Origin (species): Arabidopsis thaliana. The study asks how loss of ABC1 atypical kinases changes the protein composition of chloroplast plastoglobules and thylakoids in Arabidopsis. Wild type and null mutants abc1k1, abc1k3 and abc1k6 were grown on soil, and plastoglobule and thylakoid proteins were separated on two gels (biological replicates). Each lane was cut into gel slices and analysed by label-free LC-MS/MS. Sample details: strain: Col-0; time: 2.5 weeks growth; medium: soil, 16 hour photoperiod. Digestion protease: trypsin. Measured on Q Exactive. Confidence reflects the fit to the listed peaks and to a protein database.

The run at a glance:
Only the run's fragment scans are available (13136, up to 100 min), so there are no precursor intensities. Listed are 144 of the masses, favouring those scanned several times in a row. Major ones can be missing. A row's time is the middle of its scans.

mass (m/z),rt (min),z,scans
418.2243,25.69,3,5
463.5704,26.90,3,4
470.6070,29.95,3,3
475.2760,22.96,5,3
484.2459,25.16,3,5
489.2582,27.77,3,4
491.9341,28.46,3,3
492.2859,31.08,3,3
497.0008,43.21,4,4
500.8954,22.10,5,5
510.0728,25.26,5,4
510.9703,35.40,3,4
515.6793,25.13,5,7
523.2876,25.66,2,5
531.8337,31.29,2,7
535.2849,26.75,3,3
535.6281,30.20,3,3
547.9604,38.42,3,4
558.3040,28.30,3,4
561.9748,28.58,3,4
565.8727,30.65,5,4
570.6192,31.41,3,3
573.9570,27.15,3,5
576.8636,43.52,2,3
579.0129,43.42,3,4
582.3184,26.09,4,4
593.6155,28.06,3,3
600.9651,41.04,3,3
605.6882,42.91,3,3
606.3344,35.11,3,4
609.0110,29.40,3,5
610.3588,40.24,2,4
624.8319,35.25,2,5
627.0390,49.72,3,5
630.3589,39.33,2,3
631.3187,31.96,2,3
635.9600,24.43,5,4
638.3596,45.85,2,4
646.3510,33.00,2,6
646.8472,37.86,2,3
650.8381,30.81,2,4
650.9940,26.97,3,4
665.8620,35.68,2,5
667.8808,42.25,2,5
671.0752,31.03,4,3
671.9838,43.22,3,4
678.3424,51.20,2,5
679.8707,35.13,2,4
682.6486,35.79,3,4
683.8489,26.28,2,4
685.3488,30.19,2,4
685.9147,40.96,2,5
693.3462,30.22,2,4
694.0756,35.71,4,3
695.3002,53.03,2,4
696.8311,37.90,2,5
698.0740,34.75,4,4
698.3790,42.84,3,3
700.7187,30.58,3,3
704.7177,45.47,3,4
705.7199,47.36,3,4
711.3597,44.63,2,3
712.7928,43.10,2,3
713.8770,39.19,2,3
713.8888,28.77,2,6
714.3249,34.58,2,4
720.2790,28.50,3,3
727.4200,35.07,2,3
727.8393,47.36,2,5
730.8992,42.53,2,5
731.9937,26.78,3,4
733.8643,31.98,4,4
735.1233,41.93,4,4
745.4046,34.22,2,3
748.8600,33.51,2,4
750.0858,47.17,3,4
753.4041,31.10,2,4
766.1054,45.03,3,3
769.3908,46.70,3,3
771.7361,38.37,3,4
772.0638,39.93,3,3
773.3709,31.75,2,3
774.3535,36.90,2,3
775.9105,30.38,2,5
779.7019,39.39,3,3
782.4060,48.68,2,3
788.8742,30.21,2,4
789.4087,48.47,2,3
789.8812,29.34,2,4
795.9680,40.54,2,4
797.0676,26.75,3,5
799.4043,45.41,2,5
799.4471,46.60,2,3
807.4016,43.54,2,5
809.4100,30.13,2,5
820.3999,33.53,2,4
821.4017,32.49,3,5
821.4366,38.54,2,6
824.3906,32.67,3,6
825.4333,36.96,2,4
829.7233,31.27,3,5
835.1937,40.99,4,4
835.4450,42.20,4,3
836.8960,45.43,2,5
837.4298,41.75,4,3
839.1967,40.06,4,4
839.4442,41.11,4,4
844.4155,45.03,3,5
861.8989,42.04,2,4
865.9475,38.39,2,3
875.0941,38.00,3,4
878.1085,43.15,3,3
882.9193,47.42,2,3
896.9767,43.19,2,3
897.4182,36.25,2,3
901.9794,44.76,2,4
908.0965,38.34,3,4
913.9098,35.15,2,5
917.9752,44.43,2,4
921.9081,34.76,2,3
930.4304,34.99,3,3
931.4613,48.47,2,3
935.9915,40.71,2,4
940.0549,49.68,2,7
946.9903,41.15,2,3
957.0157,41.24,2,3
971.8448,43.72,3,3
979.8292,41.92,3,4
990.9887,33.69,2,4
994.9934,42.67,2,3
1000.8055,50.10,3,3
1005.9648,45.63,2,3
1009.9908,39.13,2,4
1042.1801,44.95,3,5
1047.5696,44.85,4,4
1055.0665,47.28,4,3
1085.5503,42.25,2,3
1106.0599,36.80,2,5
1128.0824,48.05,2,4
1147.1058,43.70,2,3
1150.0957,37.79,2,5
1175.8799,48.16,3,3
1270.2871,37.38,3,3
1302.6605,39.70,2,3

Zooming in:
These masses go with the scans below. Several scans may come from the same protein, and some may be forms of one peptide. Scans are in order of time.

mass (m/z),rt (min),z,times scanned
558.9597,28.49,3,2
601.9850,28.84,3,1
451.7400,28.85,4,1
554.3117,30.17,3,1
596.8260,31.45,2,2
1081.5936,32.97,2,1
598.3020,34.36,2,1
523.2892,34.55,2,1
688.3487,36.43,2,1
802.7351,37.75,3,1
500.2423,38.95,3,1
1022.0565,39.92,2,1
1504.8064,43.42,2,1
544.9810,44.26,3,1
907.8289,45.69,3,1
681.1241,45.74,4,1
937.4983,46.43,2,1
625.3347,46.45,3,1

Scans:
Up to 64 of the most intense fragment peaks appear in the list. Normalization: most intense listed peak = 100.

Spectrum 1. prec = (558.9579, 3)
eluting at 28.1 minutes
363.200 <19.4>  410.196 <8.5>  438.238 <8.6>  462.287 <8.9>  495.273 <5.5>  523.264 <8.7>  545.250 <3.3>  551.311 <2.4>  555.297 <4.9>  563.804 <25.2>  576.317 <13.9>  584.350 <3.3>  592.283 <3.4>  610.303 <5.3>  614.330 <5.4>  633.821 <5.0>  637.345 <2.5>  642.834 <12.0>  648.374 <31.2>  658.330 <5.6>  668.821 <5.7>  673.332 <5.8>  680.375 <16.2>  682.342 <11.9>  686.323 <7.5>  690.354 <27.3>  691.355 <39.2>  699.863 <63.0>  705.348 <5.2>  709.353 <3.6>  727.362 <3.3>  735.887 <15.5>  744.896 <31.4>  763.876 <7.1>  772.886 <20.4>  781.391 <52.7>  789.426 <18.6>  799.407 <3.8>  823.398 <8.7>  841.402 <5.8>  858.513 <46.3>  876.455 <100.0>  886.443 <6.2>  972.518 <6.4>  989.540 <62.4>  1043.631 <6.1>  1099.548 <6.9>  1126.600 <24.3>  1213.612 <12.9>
Candidate sequences:
1. LYNGTHLSVNNVTSR (prob. 0.99)
Ions assigned: y8 876.455 | y13²⁺ 699.863 | y9 989.540 | y14²⁺ 781.391 | y13-NH3²⁺ 691.355 | y6 690.354 | y10²⁺ 563.804 | y10 1126.600 | y14-NH3²⁺ 772.886 | y3 363.200 | y7 789.426 | y5 576.317 | b11 1213.612 | y12²⁺ 642.834 | b6 686.323 | b10 1099.548 | y9-NH3 972.518 | b8 886.443 | y6-NH3 673.332 | a6 658.330 | y9²⁺ 495.273 | y11²⁺ 614.330 | y12-H2O²⁺ 633.821 | y10-NH3²⁺ 555.297 | b7 799.407
Likely also present: AIESNDGKPLPLYQK (3+), giving y3 438.238 | y5 648.374 | y7 858.513 | y9 1043.631

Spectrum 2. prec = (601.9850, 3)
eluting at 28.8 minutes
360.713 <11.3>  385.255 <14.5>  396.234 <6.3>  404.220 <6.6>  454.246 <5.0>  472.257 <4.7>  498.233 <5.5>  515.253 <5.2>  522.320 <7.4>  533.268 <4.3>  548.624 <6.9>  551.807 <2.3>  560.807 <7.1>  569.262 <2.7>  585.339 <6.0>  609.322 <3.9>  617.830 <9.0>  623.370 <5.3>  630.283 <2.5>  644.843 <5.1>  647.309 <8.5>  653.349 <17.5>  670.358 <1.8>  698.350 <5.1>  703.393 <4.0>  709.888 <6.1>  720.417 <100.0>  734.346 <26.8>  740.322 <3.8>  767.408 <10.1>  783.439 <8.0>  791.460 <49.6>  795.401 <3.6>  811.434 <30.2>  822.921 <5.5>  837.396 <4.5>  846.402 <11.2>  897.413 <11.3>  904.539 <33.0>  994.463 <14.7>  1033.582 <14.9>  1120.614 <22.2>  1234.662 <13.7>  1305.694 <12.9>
Candidate sequences:
1. AAQDIANSELAPTHPIR (prob. 0.99)
Ions assigned: y6 720.417 | y7 791.460 | y8 904.539 | y10 1120.614 | y12²⁺ 653.349 | y9 1033.582 | y3 385.255 | y11 1234.662 | y12 1305.694 | y6²⁺ 360.713 | y14²⁺ 767.408 | y11²⁺ 617.830 | y4 522.320 | y10²⁺ 560.807 | y7²⁺ 396.234 | y13²⁺ 709.888 | y15-NH3²⁺ 822.921 | y5 623.370 | y12-NH3²⁺ 644.843 | y6-NH3 703.393 | y11-NH3²⁺ 609.322 | y10-H2O²⁺ 551.807
Likely also present: LSDRLPEPYSNESAAR (3+), giving b4 472.257 | y5 533.268 | b5 585.339 | y6 647.309 | y7 734.346 | b7 811.434 | y8 897.413 | y9 994.463

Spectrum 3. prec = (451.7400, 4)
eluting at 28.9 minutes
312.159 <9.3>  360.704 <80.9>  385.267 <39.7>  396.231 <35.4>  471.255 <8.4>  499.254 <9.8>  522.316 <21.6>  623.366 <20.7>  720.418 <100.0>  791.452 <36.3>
Same neutral mass as scan 2, at another charge and at about the same time. Shared peaks include scan 2's y4, y5, y6, y7 and y7²⁺.
Candidate sequences:
1. AAQDIANSELAPTHPIR (prob. 0.75)
2. SAQDIANAELAPTHPIR (prob. 0.15)
The evidence is split between these peptides.
Ions assigned for the first candidate: y6 720.418 | y7 791.452 | y7²⁺ 396.231 | y4 522.316 | y5 623.366 | b5 499.254 | a5 471.255

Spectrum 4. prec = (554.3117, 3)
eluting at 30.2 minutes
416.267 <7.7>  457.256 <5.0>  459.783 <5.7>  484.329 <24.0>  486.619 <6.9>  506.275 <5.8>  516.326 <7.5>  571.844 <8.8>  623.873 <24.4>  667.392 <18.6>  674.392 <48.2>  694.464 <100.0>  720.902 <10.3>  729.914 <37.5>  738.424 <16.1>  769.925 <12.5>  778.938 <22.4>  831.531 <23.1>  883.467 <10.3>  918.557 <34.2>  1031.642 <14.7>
Candidate sequences:
1. NAQTSQLSHPLPVLR (prob. 0.99)
Ions assigned: y6 694.464 | y12²⁺ 674.392 | y13-NH3²⁺ 729.914 | y8 918.557 | y11²⁺ 623.873 | y4 484.329 | y7 831.531 | y13²⁺ 738.424 | y9 1031.642 | y10-NH3²⁺ 571.844 | y7²⁺ 416.267 | y9²⁺ 516.326 | y8²⁺ 459.783

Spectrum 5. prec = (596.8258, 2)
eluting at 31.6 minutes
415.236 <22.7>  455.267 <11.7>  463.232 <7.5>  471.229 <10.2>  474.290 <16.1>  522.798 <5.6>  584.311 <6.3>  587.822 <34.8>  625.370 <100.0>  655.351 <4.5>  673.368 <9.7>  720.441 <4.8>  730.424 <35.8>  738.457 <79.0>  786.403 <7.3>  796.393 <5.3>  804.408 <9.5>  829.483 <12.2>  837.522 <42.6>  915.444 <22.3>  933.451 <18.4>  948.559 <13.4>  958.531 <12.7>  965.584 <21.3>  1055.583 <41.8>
Candidate sequences:
1. HPEVPLMEIK (prob. 0.99)
Ions assigned: y9 1055.583 | y6 730.424 | parent-H2O²⁺ 587.822 | b8-H2O 915.444 | b8 933.451 | y8 958.531 | y7 829.483 | int. PLME 471.229 | b6 673.368 | b7 804.408 | b4 463.232 | b7-H2O 786.403 | int. PLMEI 584.311

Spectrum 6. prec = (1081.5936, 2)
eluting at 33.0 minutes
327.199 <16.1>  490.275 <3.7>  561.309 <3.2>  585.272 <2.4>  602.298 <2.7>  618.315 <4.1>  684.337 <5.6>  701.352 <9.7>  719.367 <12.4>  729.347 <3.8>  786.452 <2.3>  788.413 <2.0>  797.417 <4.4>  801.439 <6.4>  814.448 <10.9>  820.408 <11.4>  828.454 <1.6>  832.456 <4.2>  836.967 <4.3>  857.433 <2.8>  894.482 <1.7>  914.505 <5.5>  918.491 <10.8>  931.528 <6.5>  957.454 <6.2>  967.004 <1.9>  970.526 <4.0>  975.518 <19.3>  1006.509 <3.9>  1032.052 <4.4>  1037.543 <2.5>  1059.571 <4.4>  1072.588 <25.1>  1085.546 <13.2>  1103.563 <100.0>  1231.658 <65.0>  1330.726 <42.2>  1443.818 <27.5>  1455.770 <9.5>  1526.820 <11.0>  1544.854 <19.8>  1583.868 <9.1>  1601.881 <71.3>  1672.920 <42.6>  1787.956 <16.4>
Candidate sequences:
1. VLNYAGTLVKPSVTTNEIDK (prob. 0.99)
Ions assigned: y10 1103.563 | y15 1601.881 | y11 1231.658 | y16 1672.920 | y12 1330.726 | b14 1443.818 | parent-H2O²⁺ 1072.588 | b15 1544.854 | y18²⁺ 975.518 | b17 1787.956 | b3 327.199 | y10-H2O 1085.546 | b7 719.367 | y7 820.408 | y14-H2O 1526.820 | b8-H2O 814.448 | y17²⁺ 918.491 | b7-H2O 701.352 | y15-H2O 1583.868 | b9 931.528 | y15²⁺ 801.439 | b9-NH3 914.505 | y19²⁺ 1032.052 | y16²⁺ 836.967 | b8 832.456 | b6 618.315 | y9 1006.509 | b4 490.275 | b5 561.309 | y18-NH3²⁺ 967.004 | b17²⁺ 894.482 | y16-NH3²⁺ 828.454

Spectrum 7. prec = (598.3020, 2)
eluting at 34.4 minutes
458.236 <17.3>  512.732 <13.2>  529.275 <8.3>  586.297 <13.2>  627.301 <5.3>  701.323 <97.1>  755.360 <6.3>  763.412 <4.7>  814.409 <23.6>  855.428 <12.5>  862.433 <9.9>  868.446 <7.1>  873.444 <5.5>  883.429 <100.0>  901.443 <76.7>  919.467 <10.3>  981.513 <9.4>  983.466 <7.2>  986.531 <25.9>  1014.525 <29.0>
Candidate sequences:
1. RSVDAGDLSLY (prob. 0.99)
Ions assigned: b9-H2O 883.429 | b7 701.323 | b9 901.443 | b10 1014.525 | a10 986.531 | b8 814.409 | b4 458.236 | b6 586.297 | b5 529.275 | a9 873.444

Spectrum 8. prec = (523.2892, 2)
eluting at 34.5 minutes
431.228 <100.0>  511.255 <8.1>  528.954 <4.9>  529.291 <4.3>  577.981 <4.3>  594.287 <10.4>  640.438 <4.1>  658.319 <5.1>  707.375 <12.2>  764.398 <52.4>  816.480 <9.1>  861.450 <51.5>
Candidate sequences:
1. AIPGLNEFGK (prob. 0.90)
Ions assigned: y8²⁺ 431.228 | y7 764.398 | y8 861.450 | y6 707.375 | y5 594.287 | int. PGLNE 511.255 | int. PGLNEF 658.319

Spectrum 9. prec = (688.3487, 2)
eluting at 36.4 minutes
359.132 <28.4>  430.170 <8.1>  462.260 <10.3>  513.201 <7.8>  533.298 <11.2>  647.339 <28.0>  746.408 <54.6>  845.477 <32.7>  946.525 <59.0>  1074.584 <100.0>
Candidate sequences:
1. DWGATVVNADLSK (prob. 0.99)
Ions assigned: y11 1074.584 | y9 946.525 | y7 746.408 | y8 845.477 | y6 647.339 | y5 533.298 | y4 462.260 | b4 430.170

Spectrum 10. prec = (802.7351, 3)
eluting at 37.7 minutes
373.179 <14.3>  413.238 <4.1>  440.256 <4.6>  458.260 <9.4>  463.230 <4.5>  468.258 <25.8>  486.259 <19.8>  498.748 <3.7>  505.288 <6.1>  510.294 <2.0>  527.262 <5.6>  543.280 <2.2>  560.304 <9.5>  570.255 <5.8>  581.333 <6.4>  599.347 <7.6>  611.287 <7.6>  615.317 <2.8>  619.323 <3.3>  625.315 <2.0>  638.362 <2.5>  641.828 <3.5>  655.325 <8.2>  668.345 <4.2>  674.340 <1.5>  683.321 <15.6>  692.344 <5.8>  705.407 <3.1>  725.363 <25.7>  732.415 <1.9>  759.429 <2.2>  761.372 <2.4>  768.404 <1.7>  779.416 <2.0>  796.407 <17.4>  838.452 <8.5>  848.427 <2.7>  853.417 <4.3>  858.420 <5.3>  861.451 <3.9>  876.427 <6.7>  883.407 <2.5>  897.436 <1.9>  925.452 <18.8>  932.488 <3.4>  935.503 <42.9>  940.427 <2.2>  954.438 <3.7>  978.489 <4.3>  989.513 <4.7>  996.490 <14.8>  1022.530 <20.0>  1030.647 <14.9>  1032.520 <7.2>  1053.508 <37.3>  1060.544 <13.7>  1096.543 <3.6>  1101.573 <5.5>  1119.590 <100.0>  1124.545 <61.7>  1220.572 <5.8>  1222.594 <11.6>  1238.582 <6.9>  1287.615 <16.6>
Candidate sequences:
1. AVHDM[+15.9949]IIEAGAYPSPLGYGGFPK (prob. 0.99)
Ions assigned: y11 1119.590 | b11 1124.545 | y9 935.503 | b10 1053.508 | y9²⁺ 468.258 | y7 725.363 | y10 1022.530 | b8 925.452 | b7 796.407 | b12 1287.615 | b6 683.321 | b9 996.490 | b11-CH4SO 1060.544 | y11²⁺ 560.304 | y8 838.452 | a6 655.325 | y5 505.288 | b10²⁺ 527.262 | y11-H2O 1101.573 | b10-CH4SO 989.513 | b8²⁺ 463.230 | b9-H2O 978.489 | y6 668.345 | b8-CH4SO 861.451 | b9²⁺ 498.748 | y12²⁺ 641.828 | b9-CH4SO 932.488 | b6-CH4SO 619.323 | int. PSPLGY 615.317

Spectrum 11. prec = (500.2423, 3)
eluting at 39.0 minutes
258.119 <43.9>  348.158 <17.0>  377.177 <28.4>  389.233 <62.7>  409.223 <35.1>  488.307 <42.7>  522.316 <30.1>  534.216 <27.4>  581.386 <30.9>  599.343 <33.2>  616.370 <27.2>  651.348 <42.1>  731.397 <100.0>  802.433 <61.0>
Candidate sequences:
1. ADAFEYADQVLEK (prob. 0.99)
Ions assigned: y6 731.397 | y3 389.233 | y7 802.433 | y4 488.307 | y5-NH3 599.343 | b5 534.216 | y5 616.370 | int. AFE 348.158

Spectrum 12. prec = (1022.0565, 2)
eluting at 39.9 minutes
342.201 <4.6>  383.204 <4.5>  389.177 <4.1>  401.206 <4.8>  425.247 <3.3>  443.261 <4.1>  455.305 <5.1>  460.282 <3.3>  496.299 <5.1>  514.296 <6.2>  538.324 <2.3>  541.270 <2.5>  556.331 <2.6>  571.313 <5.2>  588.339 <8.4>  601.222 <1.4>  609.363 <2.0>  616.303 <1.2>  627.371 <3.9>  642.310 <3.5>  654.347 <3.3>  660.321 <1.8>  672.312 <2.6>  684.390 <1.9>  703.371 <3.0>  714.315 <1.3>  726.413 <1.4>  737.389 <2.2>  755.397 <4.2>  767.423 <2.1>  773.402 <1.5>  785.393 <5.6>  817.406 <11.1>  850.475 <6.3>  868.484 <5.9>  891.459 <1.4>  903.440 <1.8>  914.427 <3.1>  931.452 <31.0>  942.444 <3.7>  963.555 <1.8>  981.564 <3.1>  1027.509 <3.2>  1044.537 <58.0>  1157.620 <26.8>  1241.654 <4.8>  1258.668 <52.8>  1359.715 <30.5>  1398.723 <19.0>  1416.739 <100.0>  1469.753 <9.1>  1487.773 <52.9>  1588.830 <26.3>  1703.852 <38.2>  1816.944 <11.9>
Candidate sequences:
1. LLLDTAGTTILNNDQEALK (prob. 0.99)
Ions assigned: y13 1416.739 | y9 1044.537 | y14 1487.773 | y11 1258.668 | y16 1703.852 | y8 931.452 | y12 1359.715 | y10 1157.620 | y15 1588.830 | y13-H2O 1398.723 | y17 1816.944 | y7 817.406 | y14-H2O 1469.753 | y5 588.339 | b9-H2O 868.484 | y5-NH3 571.313 | int. LDTA 401.206 | y11-NH3 1241.654 | int. LLD 342.201 | b6 627.371 | y4 460.282 | y9-NH3 1027.509 | y8-NH3 914.427 | b10-H2O 981.564 | y6 703.371 | b5 556.331 | b5-H2O 538.324 | b8-H2O 767.423 | b6-H2O 609.363 | b7 684.390

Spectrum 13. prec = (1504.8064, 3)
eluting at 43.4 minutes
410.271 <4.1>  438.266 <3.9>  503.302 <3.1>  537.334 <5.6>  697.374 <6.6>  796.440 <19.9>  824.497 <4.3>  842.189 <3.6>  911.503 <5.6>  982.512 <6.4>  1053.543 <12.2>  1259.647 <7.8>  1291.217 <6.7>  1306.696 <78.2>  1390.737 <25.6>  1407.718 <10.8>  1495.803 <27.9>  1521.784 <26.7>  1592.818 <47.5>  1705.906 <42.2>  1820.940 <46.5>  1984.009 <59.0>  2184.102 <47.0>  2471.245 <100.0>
Candidate sequences: unknown

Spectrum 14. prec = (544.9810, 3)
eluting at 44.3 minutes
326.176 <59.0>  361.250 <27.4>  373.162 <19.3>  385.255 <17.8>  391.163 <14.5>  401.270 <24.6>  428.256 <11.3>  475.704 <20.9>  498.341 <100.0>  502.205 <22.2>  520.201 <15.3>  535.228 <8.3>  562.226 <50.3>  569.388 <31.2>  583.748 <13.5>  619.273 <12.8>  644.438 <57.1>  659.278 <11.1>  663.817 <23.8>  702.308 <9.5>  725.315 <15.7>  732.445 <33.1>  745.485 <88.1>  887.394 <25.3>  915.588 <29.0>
Candidate sequences:
1. EFNEVVGITGLILTK (prob. 0.99)
Ions assigned: y7 745.485 | y6 644.438 | y9 915.588 | y3 361.250 | b4 520.201 | b3 391.163 | b5 619.273

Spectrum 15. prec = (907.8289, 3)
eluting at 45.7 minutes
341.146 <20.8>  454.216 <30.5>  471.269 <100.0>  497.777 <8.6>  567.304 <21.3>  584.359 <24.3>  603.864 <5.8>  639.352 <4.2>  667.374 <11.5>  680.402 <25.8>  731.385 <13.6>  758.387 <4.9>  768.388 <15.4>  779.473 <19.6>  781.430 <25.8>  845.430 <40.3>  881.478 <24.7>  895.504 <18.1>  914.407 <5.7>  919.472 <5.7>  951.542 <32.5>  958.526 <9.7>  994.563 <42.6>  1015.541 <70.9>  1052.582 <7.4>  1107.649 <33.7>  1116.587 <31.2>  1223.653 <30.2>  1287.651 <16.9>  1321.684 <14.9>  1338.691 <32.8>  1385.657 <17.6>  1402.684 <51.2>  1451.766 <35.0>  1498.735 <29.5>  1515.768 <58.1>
Candidate sequences:
1. IVSGAPNEILLVLDGNTGLNM[+15.9949]LPQAR (prob. 0.99)
Ions assigned: y4 471.269 | y9 1015.541 | y14 1515.768 | y13 1402.684 | b10 994.563 | y7 845.430 | y14-CH4SO 1451.766 | b11 1107.649 | y13-CH4SO 1338.691 | y9-CH4SO 951.542 | y10 1116.587 | y12-CH4SO 1223.653 | y14-NH3 1498.735 | int. PNEILL 680.402 | b9 881.478 | y5 584.359 | int. PNE 341.146 | y13-NH3 1385.657 | y12 1287.651 | b8 768.388 | y6 731.385 | y8 958.526 | y14²⁺ 758.387 | b7 639.352

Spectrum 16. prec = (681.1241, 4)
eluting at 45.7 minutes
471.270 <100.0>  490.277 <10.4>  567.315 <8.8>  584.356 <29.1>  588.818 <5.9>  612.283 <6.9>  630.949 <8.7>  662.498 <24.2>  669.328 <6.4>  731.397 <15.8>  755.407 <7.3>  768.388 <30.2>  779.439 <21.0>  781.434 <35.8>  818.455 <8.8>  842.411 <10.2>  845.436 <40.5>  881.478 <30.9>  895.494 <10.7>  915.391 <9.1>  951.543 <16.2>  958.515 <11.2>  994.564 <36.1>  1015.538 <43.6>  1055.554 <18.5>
Same neutral mass as scan 15, at another charge and at about the same time. Recurring here: that scan's b9, b10, y4, y5, y6, y7, y8 and y9.
Candidate sequences:
1. IVSGAPNEILLVLDGNTGLNM[+15.9949]LPQAR (prob. 0.90)
Ions assigned: y4 471.270 | y9 1015.538 | y7 845.436 | b10 994.564 | y7-CH4SO 781.434 | b9 881.478 | b8 768.388 | y5 584.356 | y9-CH4SO 951.543 | y6 731.397 | y8 958.515 | int. PNEIL 567.315

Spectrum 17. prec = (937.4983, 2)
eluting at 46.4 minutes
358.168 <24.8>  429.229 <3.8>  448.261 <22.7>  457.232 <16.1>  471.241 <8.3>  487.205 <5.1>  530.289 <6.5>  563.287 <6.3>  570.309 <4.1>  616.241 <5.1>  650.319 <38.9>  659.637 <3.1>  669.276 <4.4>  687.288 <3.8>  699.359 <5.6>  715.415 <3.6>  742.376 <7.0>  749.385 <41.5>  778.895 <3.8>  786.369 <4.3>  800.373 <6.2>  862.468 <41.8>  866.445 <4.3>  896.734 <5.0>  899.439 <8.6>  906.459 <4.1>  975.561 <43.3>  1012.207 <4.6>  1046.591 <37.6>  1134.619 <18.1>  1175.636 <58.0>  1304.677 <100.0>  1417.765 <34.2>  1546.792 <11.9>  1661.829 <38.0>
Candidate sequences:
1. VLDELEEALLVSDFGPK (prob. 0.99)
Ions assigned: y12 1304.677 | y11 1175.636 | y9 975.561 | y8 862.468 | y7 749.385 | y6 650.319 | y15 1661.829 | y10 1046.591 | y13 1417.765 | y4 448.261 | b4 457.232 | y14 1546.792 | b8 899.439 | y5 563.287 | b6 699.359 | int. DELE 487.205 | b5 570.309

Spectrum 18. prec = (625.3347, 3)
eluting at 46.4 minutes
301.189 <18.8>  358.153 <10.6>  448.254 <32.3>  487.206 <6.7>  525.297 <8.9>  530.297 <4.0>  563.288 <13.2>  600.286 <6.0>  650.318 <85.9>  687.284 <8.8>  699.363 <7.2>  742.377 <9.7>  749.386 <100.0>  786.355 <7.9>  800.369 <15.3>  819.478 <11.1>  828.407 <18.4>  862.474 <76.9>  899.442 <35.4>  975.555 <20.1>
The same neutral mass as scan 17, in a different charge state and at about the same time. Recurring here: that scan's b6, b8, y4, y5, y6, y7, y8 and y9.
Candidate sequences:
1. VLDELEEALLVSDFGPK (prob. 0.99)
Ions assigned: y7 749.386 | y6 650.318 | y8 862.474 | b8 899.442 | y4 448.254 | y9 975.555 | y3 301.189 | b7 828.407 | y5 563.288 | b6 699.363 | int. DELE 487.206

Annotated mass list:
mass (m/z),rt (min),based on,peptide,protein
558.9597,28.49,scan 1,LYNGTHLSVNNVTSR,LCKB2
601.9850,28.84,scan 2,AAQDIANSELAPTHPIR,GRF1
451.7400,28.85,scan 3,AAQDIANSELAPTHPIR (uncertain),"GRF1, if the peptide is right"
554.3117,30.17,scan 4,NAQTSQLSHPLPVLR,PGM48
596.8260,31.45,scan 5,HPEVPLMEIK,HCF244
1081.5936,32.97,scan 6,VLNYAGTLVKPSVTTNEIDK,Methionine aminopeptidase (A0A7G2DUE0)
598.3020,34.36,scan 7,RSVDAGDLSLY,PPA6
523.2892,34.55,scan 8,AIPGLNEFGK,PGM48
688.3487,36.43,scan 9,DWGATVVNADLSK,HCF244
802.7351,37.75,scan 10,AVHDM[+15.9949]IIEAGAYPSPLGYGGFPK,Methionine aminopeptidase (A0A7G2DUE0)
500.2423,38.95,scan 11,ADAFEYADQVLEK,At1g54780
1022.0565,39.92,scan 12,LLLDTAGTTILNNDQEALK,Initiation factor 4F subunit (DUF1350) (Q9M236)
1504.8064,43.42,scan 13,no label,-
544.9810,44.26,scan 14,EFNEVVGITGLILTK,CPFTSY
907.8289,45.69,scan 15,IVSGAPNEILLVLDGNTGLNM[+15.9949]LPQAR,CPFTSY
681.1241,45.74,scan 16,IVSGAPNEILLVLDGNTGLNM[+15.9949]LPQAR,CPFTSY
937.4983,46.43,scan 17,VLDELEEALLVSDFGPK,CPFTSY
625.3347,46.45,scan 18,VLDELEEALLVSDFGPK,CPFTSY

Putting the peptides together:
- Scans 4 and 8: 2 peptides of Plastoglobule-localized metallopeptidase 48, chloroplastic (PGM48, Q9LSC4). These scans cover residues 91-100 and 301-315 of its 344 residues.
- Scans 5 and 9: 2 peptides of Protein HIGH CHLOROPHYLL FLUORESCENCE PHENOTYPE 244, chloroplastic (HCF244, O65502). These scans cover residues 122-134 and 194-203 of its 395 residues.
- Scans 6 and 10: 2 peptides of Methionine aminopeptidase (AT9943_LOCUS1132, A0A7G2DUE0). These scans cover residues 145-187 of its 618 residues.
- Scans 14, 15, 16, 17 and 18: 3 peptides of Cell division protein FtsY homolog, chloroplastic (CPFTSY, O80842). These scans cover residues 96-112 and 279-319 of its 366 residues.